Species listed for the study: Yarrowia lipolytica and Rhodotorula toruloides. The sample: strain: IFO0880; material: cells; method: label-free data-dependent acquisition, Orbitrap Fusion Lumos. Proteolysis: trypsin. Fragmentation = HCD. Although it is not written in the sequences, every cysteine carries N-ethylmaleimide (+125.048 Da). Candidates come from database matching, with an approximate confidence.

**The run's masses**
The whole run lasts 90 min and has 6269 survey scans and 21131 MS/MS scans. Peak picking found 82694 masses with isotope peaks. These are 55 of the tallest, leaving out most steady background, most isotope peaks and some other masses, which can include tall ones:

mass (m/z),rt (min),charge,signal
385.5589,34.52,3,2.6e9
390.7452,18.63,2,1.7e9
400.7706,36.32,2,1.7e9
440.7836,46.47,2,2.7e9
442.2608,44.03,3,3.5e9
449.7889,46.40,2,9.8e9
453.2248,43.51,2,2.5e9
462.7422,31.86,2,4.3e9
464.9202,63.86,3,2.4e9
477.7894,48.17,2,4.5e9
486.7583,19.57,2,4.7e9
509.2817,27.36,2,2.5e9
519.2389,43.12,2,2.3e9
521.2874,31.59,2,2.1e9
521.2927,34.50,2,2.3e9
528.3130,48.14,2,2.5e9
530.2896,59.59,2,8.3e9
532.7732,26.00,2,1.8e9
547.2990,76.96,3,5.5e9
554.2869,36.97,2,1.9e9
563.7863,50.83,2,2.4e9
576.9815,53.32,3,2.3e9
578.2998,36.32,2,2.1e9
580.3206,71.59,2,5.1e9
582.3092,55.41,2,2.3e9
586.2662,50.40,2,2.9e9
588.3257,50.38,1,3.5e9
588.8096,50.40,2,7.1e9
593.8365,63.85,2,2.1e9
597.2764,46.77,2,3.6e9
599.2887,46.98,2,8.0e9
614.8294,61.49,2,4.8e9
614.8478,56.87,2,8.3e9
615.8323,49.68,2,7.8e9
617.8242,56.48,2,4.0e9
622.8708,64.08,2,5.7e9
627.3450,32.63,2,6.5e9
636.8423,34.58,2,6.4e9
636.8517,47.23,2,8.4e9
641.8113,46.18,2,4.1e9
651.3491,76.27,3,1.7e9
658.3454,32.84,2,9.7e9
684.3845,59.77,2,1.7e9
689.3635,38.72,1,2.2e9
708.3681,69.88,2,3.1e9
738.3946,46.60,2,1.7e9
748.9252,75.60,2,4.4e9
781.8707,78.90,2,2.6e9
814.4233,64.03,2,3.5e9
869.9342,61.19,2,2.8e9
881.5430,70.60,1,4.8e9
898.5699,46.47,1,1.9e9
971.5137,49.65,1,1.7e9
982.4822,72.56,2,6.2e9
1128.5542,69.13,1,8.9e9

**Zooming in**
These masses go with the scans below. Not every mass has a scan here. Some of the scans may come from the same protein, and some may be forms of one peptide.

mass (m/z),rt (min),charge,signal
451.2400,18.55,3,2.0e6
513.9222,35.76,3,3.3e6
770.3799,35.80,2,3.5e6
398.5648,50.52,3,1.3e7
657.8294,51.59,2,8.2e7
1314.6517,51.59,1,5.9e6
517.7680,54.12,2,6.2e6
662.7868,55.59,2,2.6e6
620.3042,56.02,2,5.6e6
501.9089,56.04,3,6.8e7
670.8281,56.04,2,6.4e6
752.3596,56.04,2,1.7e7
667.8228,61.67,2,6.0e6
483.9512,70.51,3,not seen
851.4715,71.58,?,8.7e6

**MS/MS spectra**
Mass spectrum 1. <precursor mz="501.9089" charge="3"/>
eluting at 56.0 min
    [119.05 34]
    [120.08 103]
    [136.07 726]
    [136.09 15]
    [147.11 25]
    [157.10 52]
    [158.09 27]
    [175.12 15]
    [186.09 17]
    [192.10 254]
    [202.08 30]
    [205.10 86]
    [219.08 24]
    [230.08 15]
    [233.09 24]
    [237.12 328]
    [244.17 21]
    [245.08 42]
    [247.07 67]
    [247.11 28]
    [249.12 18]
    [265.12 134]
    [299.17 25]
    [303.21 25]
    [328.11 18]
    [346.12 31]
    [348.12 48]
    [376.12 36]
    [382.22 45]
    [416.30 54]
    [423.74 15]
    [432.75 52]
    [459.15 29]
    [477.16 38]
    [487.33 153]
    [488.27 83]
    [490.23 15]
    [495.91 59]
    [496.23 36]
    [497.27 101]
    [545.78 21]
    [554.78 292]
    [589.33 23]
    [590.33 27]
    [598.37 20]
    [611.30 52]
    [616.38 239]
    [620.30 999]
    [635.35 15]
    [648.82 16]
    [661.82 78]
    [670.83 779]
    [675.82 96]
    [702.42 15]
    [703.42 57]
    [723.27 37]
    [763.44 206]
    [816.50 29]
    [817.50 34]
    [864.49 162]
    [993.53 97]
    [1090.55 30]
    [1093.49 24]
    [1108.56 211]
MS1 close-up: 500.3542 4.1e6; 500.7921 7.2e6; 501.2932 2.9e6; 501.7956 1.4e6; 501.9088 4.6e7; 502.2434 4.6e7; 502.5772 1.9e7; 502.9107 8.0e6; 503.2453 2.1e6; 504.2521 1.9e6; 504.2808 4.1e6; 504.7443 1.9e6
Fragment assignments:
620.30 → y10++
670.83 → y11++
136.07 → imm Y
237.12 → a2+
554.78 → y9++
616.38 → y5+
1108.56 → y9+
763.44 → y6+
864.49 → y7+
487.33 → y4+
265.12 → b2+
120.08 → imm F
497.27 → y8++
993.53 → y8+
205.10 → int(TM-CO)
488.27 → y8-H2O++
661.82 → y11-H2O++
247.07 → int(MD)
495.91 → prec-H2O+++
416.30 → y3+
611.30 → y10-H2O++
432.75 → y7++
348.12 → int(TMD)
382.22 → y6++
245.08 → int(DE)
477.16 → int(TMDE)
723.27 → b6-H2O+
376.12 → int(MDE)
496.23 → prec-NH3+++
346.12 → int(DET)
1090.55 → y9-H2O+
247.11 → b2-H2O+
147.11 → y1+
303.21 → y2+
219.08 → int(MD-CO)
233.09 → int(TM)
545.78 → y9-H2O++
244.17 → y4++
598.37 → y5-H2O+
328.11 → int(DET-H2O)
249.12 → int(TF)
423.74 → y7-H2O++
Sequence: YTMDETFEALRK
Assignment confidence: secure, 99%

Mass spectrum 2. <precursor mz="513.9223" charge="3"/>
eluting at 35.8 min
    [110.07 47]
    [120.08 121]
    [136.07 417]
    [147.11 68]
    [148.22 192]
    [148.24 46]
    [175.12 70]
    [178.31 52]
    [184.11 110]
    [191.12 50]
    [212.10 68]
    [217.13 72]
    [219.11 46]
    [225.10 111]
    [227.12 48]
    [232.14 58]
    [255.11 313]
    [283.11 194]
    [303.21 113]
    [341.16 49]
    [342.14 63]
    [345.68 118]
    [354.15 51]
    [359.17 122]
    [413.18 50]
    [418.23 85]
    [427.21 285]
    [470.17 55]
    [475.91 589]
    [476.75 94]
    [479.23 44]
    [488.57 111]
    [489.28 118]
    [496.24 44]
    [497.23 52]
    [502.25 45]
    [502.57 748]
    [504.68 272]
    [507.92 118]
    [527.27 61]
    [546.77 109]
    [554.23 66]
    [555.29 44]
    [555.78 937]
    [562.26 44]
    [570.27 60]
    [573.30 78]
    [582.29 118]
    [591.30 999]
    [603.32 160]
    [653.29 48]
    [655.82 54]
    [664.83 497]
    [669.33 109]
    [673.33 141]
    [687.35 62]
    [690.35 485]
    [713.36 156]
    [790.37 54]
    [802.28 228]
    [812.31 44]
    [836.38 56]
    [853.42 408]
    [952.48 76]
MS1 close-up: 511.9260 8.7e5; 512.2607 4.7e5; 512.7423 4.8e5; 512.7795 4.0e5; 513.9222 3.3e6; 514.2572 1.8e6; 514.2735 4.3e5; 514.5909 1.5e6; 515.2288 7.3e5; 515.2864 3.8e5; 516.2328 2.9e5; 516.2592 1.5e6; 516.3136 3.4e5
Fragment assignments:
591.30 → y11++
555.78 → y10++
475.91 → y13+++
664.83 → y12++
690.35 → y6+
136.07 → imm Y
853.42 → y7+
427.21 → y7++
603.32 → y5+
713.36 → y13++
673.33 → y6-NH3+
359.17 → b3+
120.08 → imm F
582.29 → y11-H2O++
345.68 → y6++
507.92 → prec-H2O+++
489.28 → y4+
303.21 → y2+
184.11 → a2+
669.33 → b7-H2O+
546.77 → y10-H2O++
476.75 → y8++
573.30 → int(PFAGTV)
952.48 → y8+
212.10 → b2+
147.11 → y1+
342.14 → b3-NH3+
687.35 → b7+
527.27 → y9++
570.27 → b6-H2O+
836.38 → y7-NH3+
655.82 → y12-H2O++
413.18 → b4-NH3+
191.12 → int(FA-CO)
341.16 → b3-H2O+
219.11 → int(FA)
Sequence: NPFAGTVYSNADRK
Assignment confidence: secure, 99%

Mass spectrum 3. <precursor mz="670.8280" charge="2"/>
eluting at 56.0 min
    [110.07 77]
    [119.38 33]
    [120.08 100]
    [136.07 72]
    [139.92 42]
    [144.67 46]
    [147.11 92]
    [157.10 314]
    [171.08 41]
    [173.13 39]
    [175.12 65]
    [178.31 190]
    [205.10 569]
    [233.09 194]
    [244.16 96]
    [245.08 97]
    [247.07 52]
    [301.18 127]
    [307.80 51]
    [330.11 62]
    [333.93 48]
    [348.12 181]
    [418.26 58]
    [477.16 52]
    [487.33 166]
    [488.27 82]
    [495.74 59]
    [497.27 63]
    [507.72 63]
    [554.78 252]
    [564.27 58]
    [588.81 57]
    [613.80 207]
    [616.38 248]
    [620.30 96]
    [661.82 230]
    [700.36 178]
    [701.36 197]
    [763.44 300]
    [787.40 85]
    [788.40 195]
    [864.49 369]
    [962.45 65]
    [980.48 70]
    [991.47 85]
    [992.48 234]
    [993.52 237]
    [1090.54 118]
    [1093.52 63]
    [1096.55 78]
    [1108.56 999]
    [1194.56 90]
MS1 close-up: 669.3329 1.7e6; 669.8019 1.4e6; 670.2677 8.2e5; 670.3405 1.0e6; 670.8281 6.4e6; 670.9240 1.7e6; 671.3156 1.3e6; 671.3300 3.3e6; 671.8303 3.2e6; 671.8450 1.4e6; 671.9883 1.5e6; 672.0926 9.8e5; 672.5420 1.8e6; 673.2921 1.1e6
Relative to scan 1, this peptide measures about 163.06 Da lighter. The two peak together, so the shorter may have broken off the longer in the ion source. Shared peaks include that scan's y5+, y6+, y7+, y8+, y8++, y9+, y9++ and y10++.
Fragment assignments:
1108.56 → y9+
205.10 → a2+
864.49 → y7+
763.44 → y6+
554.78 → y9++
616.38 → y5+
993.52 → y8+
661.82 → prec-H2O++
233.09 → b2+
348.12 → b3+
487.33 → y4+
1090.54 → y9-H2O+
120.08 → imm F
245.08 → int(DE)
620.30 → y10++
147.11 → y1+
488.27 → y8-H2O++
497.27 → y8++
330.11 → b3-H2O+
477.16 → b4+
Sequence: TMDETFEALRK
Assignment confidence: secure, 99%

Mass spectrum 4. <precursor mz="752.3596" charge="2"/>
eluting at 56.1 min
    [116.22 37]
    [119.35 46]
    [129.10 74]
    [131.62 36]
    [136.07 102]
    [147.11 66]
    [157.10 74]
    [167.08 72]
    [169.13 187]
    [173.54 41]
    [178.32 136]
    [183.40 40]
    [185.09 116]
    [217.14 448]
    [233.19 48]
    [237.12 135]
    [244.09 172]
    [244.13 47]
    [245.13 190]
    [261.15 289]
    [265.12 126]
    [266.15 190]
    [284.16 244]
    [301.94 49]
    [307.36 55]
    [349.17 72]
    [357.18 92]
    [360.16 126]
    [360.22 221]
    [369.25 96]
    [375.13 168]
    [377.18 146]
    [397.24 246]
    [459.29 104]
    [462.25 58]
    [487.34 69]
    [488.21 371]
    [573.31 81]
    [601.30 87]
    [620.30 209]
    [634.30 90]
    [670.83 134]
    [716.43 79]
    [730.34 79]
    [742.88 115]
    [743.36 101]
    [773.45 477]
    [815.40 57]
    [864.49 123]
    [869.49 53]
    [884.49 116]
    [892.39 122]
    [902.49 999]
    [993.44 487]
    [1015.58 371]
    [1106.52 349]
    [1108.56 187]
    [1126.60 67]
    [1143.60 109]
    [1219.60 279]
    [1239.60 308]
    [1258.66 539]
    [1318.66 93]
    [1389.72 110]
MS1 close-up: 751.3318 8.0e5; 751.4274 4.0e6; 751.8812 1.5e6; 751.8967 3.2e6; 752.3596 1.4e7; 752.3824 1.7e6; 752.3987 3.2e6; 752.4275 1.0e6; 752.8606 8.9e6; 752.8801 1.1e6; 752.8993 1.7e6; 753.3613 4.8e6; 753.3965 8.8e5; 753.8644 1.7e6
The same neutral mass as scan 1, at another charge and at about the same time. Shared peaks include that scan's b2+, y1+, y4+, y7+, y9+, y10++ and y11++.
Fragment assignments:
1239.60 → y10+
620.30 → y10++
1108.56 → y9+
237.12 → a2+
670.83 → y11++
265.12 → b2+
864.49 → y7+
136.07 → imm Y
743.36 → prec-H2O++
129.10 → y1-H2O+
487.34 → y4+
147.11 → y1+
Sequence: YTMDETFEALRK
Assignment confidence: probable, 90%
Further peaks fit a co-eluting peptide: IMDQIEGGSLVVNK, 2+, precursor 751.90. Ions: b2+ 245.13, y2+ 261.15, b3+ 360.16, y3+ 360.22, y4+ 459.29, b4+ 488.21, b5+ 601.30, y7+ 716.43, b6+ 730.34, y8+ 773.45, y9+ 902.49, y10+ 1015.58, y12+ 1258.66

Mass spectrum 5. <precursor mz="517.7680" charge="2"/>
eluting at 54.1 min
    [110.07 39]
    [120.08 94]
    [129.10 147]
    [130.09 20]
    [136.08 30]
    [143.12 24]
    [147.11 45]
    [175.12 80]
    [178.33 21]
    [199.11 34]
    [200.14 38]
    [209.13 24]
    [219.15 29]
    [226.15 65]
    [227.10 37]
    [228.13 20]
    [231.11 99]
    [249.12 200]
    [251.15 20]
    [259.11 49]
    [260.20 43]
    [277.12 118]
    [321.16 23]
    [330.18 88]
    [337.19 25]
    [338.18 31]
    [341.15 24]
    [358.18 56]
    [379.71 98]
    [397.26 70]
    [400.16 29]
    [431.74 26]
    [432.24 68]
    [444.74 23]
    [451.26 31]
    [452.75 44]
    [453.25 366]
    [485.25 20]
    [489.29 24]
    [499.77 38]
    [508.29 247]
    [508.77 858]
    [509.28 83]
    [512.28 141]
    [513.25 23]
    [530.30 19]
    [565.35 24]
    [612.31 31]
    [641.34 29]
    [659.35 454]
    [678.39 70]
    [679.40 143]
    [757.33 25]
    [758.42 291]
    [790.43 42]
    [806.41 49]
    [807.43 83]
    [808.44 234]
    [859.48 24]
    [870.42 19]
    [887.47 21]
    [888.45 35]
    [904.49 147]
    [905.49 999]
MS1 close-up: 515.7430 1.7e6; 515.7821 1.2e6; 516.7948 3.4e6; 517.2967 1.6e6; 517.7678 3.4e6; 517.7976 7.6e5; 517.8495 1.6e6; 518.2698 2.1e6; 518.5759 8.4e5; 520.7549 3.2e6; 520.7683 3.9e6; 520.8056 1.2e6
Fragment assignments:
905.49 → y7+
659.35 → y5+
453.25 → y7++
758.42 → y6+
249.12 → a2+
129.10 → y1-H2O+
512.28 → y4+
277.12 → b2+
379.71 → y6++
120.08 → imm F
330.18 → y5++
397.26 → y3+
358.18 → b3-H2O+
259.11 → b2-H2O+
147.11 → y1+
260.20 → y2+
110.07 → imm H
641.34 → y5-H2O+
400.16 → int(FDH)
757.33 → b6-H2O+
513.25 → int(FDHL)
444.74 → y7-NH3++
130.09 → y1-NH3+
251.15 → int(HL)
870.42 → b7-H2O+
Sequence: EFVFDHLK
Assignment confidence: secure, 99%

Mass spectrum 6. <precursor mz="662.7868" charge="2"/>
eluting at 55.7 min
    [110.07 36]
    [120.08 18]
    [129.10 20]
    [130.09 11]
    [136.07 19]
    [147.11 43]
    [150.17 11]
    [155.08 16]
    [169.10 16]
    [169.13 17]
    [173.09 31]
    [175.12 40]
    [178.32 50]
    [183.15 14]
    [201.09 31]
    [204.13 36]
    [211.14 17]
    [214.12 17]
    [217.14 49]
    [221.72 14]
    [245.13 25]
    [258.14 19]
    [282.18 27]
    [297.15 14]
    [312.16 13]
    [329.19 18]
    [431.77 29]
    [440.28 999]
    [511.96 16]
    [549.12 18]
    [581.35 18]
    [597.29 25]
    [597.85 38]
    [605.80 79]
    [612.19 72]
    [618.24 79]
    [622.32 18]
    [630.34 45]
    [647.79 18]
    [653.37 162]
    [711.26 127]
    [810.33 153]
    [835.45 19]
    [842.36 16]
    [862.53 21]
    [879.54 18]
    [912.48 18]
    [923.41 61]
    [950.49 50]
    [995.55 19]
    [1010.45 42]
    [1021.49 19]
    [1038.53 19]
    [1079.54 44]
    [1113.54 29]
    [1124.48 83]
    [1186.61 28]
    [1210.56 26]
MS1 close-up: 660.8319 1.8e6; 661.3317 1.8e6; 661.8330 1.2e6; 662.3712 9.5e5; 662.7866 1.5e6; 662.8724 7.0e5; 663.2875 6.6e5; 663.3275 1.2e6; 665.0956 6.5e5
Fragment assignments: no ion series assigned
Sequence: unknown

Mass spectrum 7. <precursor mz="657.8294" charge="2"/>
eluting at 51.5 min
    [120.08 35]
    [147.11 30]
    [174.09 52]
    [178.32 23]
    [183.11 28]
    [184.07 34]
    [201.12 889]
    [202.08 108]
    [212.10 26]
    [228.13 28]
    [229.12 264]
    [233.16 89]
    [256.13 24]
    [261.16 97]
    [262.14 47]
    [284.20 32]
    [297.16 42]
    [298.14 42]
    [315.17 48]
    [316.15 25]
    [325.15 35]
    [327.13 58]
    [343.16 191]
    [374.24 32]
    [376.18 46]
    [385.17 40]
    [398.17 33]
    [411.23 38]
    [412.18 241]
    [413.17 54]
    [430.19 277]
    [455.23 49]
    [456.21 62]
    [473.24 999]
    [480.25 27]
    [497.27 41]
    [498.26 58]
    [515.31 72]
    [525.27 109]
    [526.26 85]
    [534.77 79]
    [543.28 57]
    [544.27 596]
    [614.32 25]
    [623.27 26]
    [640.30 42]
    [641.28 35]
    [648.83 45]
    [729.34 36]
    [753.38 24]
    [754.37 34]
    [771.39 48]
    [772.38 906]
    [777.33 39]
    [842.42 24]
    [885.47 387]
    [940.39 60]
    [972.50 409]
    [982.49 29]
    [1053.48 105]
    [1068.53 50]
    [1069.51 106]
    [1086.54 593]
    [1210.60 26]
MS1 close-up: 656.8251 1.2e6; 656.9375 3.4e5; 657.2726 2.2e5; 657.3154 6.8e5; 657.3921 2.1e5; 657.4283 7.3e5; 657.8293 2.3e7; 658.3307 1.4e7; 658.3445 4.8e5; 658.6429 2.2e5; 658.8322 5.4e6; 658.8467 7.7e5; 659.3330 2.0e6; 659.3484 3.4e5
Fragment assignments:
473.24 → y4+
772.38 → y7+
201.12 → a2+
544.27 → y5+
1086.54 → y10+
972.50 → y9+
885.47 → y8+
430.19 → b4+
229.12 → b2+
412.18 → b4-H2O+
343.16 → b3+
525.27 → b5-H2O+
202.08 → int(NS)
1069.51 → y10-NH3+
534.77 → y10-H2O++
456.21 → y4-NH3+
327.13 → int(PND)
543.28 → b5+
413.17 → b4-NH3+
174.09 → int(NS-CO)
1068.53 → y10-H2O+
455.23 → y4-H2O+
315.17 → a3+
771.39 → b7+
262.14 → y2+
376.18 → y3+
648.83 → prec-H2O++
640.30 → b6-H2O+
298.14 → int(SLD-H2O)
641.28 → b6-NH3+
325.15 → b3-H2O+
754.37 → b7-NH3+
184.07 → int(NS-H2O)
398.17 → int(APND)
147.11 → y1+
228.13 → int(IN)
212.10 → int(PN)
316.15 → int(SLD)
842.42 → b8+
753.38 → b7-H2O+
Sequence: DINSLDIAPNDK
Assignment confidence: secure, 99%

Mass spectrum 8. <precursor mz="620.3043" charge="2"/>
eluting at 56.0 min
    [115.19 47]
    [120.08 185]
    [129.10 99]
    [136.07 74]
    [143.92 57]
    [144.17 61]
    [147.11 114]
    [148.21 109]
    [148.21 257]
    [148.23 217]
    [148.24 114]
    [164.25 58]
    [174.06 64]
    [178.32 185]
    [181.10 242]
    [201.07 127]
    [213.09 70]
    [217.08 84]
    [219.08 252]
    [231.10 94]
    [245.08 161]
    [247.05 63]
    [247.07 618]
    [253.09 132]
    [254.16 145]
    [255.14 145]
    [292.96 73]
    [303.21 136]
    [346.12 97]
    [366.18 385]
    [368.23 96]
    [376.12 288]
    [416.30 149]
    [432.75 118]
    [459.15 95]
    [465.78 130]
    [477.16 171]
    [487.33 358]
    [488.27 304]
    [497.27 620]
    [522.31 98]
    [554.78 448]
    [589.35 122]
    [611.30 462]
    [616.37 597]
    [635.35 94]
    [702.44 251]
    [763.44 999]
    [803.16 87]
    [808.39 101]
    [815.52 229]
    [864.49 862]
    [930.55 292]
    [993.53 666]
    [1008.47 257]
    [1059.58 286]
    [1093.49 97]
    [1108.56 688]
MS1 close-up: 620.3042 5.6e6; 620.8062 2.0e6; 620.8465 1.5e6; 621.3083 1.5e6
Relative to scan 3, this peptide measures about 101.05 Da lighter. The two peak together, so the shorter may have broken off the longer in the ion source. The peaks in common include scan 3's y4+, y5+, y6+, y7+, y8+, y8++, y9+ and y9++. Moved by the same mass: scan 3's b3+ to 247.07 (b2+ here), b4+ to 376.12 (b3+ here).
Fragment assignments:
763.44 → y6+
864.49 → y7+
1108.56 → y9+
993.53 → y8+
497.27 → y8++
247.07 → b2+
616.37 → y5+
611.30 → prec-H2O++
554.78 → y9++
487.33 → y4+
488.27 → y8-H2O++
376.12 → b3+
219.08 → a2+
120.08 → imm F
477.16 → b4+
245.08 → int(DE)
416.30 → y3+
303.21 → y2+
432.75 → y7++
147.11 → y1+
129.10 → y1-H2O+
346.12 → int(DET)
1093.49 → b9+
459.15 → b4-H2O+
231.10 → int(ET)
217.08 → int(DE-CO)
213.09 → int(ET-H2O)
Sequence: MDETFEALRK
Assignment confidence: secure, 99%

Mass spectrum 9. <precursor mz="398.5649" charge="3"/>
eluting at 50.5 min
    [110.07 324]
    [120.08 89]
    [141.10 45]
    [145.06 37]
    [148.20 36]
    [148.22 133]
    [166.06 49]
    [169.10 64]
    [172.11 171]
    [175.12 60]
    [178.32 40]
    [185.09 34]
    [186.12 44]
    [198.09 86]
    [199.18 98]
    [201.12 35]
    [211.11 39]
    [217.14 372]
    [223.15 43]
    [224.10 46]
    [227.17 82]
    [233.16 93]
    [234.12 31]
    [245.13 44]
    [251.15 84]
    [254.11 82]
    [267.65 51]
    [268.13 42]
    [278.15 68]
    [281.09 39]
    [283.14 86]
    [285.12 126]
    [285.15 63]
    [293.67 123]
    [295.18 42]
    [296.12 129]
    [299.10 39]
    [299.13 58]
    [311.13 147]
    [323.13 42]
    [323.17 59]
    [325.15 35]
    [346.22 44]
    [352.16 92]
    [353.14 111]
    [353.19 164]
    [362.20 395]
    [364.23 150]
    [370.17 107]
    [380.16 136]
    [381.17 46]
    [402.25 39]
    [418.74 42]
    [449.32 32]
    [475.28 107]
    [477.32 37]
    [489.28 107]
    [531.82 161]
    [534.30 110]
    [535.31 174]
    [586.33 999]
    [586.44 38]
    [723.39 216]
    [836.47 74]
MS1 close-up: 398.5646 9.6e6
Fragment assignments:
586.33 → y5+
362.20 → y6++
217.14 → a2+
110.07 → imm H
723.39 → y6+
353.19 → y6-H2O++
531.82 → y9++
364.23 → int(LIH)
293.67 → y5++
475.28 → y8++
489.28 → y4+
199.18 → int(LL-CO)
251.15 → int(IH)
227.17 → int(LL)
836.47 → y7+
285.15 → y5-NH3++
175.12 → y1+
245.13 → b2+
223.15 → int(IH-CO)
418.74 → y7++
402.25 → y3+
477.32 → int(LLIH)
201.12 → int(SI)
185.09 → int(PS)
Sequence: MLLIHPSINR
Assignment confidence: secure, 99%

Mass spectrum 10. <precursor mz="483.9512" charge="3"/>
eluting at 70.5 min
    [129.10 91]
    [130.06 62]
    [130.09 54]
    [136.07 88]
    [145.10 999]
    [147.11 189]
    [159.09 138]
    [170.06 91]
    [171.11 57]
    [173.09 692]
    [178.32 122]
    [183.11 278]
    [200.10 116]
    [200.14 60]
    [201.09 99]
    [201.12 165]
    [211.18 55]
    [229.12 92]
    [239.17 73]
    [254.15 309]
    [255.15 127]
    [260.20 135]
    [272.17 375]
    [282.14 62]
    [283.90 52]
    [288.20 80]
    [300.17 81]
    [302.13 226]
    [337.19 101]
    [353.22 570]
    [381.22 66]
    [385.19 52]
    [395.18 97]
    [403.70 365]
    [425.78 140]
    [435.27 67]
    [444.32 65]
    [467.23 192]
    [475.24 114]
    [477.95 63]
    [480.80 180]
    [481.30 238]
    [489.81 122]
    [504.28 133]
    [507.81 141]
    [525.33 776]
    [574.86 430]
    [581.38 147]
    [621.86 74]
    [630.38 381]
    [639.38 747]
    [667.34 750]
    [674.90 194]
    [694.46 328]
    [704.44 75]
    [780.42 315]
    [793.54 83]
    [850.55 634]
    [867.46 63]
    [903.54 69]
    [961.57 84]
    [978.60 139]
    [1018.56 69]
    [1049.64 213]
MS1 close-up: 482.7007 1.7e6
Fragment assignments:
145.10 → a2+
525.33 → y10++
639.38 → y12++
173.09 → b2+
850.55 → y8+
574.86 → y11++
630.38 → y12-H2O++
694.46 → y6+
481.30 → y9-NH3++
302.13 → b3+
1049.64 → y10+
674.90 → y13++
147.11 → y1+
201.12 → int(EV-CO)
581.38 → y5+
425.78 → y8++
978.60 → y9+
260.20 → y2+
489.81 → y9++
200.10 → int(AQ)
201.09 → int(AE)
229.12 → int(EV)
129.10 → y1-H2O+
961.57 → y9-NH3+
435.27 → int(LHAI)
444.32 → y4+
477.95 → prec-H2O+++
171.11 → int(VA)
130.09 → y1-NH3+
Sequence: TAEVAQGVLHAILK
Assignment confidence: secure, 99%

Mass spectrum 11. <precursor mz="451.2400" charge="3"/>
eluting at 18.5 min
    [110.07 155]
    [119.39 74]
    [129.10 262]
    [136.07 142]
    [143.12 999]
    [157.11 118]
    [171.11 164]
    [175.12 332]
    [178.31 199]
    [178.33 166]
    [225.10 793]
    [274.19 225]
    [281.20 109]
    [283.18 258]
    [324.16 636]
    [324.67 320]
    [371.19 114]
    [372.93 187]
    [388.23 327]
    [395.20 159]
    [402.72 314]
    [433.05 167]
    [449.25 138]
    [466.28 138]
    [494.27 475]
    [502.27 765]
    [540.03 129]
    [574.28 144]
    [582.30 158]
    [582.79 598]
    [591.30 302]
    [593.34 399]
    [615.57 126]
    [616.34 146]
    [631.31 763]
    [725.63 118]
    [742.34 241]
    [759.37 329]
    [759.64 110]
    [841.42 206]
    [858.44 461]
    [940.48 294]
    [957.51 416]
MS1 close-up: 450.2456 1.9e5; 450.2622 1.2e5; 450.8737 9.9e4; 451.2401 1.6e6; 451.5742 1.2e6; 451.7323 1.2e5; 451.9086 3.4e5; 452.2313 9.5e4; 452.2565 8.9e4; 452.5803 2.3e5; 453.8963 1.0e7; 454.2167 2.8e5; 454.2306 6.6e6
Fragment assignments:
143.12 → a2+
225.10 → int(SH)
502.27 → y4+
631.31 → y5+
324.16 → int(VSH)
582.79 → y10-NH3++
494.27 → b5+
858.44 → y7+
957.51 → y8+
593.34 → b6+
175.12 → y1+
759.37 → y6+
388.23 → y3+
591.30 → y10++
940.48 → y8-NH3+
742.34 → y6-NH3+
274.19 → y2+
841.42 → y7-NH3+
171.11 → b2+
395.20 → b4+
582.30 → y10-H2O++
110.07 → imm H
466.28 → a5+
157.11 → y1-H2O+
371.19 → y6-H2O++
Sequence: AVSHVVQENNVR
Assignment confidence: secure, 99%

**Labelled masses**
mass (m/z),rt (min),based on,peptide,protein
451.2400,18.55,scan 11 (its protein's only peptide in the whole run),AVSHVVQENNVR,RHTO0S15e04170g1_1 (A0A061BDC1) (rests on one peptide)
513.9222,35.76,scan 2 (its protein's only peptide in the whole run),NPFAGTVYSNADRK,Mitochondrial transcription factor 1 (A0A511KAE8) (rests on one peptide)
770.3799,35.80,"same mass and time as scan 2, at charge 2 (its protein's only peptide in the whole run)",NPFAGTVYSNADRK,Mitochondrial transcription factor 1 (A0A511KAE8) (rests on one peptide)
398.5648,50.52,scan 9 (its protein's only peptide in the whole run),MLLIHPSINR,BY PROTMAP: gi|472586206|gb|EMS23734.1| MOSC domain containing protein [Rhodosporidium toruloides NP11] gi|647397708|emb|CDR40944.1| RHTO0S05e09406g1_1 [Rhodosporidium toruloides] (A0A0K3CMM1) (rests on one peptide)
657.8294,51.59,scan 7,DINSLDIAPNDK,BY PROTMAP: gi|472586778|gb|EMS24297.1| U3 small nucleolar RNA-associated protein 13 [Rhodosporidium toruloides NP11] gi|647398191|emb|CDR41850.1| RHTO0S06e07074g1_1 [Rhodosporidium toruloides] (A0A0K3CG26)
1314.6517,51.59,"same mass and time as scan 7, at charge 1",DINSLDIAPNDK,BY PROTMAP: gi|472586778|gb|EMS24297.1| U3 small nucleolar RNA-associated protein 13 [Rhodosporidium toruloides NP11] gi|647398191|emb|CDR41850.1| RHTO0S06e07074g1_1 [Rhodosporidium toruloides] (A0A0K3CG26)
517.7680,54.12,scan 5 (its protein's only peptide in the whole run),EFVFDHLK,F-actin-capping protein subunit alpha (A0A2S9ZY01) (rests on one peptide)
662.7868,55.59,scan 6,no label,-
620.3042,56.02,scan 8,MDETFEALRK,Vacuolar transporter chaperone complex subunit 4 (A0A2T0ADB3)
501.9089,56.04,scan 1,YTMDETFEALRK,Vacuolar transporter chaperone complex subunit 4 (A0A2T0ADB3)
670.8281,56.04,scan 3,TMDETFEALRK,Vacuolar transporter chaperone complex subunit 4 (A0A2T0ADB3)
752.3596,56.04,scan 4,YTMDETFEALRK,Vacuolar transporter chaperone complex subunit 4 (A0A2T0ADB3)
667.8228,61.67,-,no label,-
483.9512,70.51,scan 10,TAEVAQGVLHAILK,BY PROTMAP: gi|472586778|gb|EMS24297.1| U3 small nucleolar RNA-associated protein 13 [Rhodosporidium toruloides NP11] gi|647398191|emb|CDR41850.1| RHTO0S06e07074g1_1 [Rhodosporidium toruloides] (A0A0K3CG26)
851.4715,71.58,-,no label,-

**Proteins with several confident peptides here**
- Scans 1, 3, 4 and 8: 3 peptides of Vacuolar transporter chaperone complex subunit 4 (AAT19DRAFT_13009, A0A2T0ADB3). These scans cover residues 362-373 of its 829 residues.
- Scans 7 and 10: 2 peptides of BY PROTMAP: gi|472586778|gb|EMS24297.1| U3 small nucleolar RNA-associated protein 13 [Rhodosporidium toruloides NP11] gi|647398191|emb|CDR41850.1| RHTO0S06e07074g1_1 [Rhodosporidium toruloides] (FGENESH: predicted gene_3.463, A0A0K3CG26). These scans cover residues 513-524 and 787-800 of its 916 residues.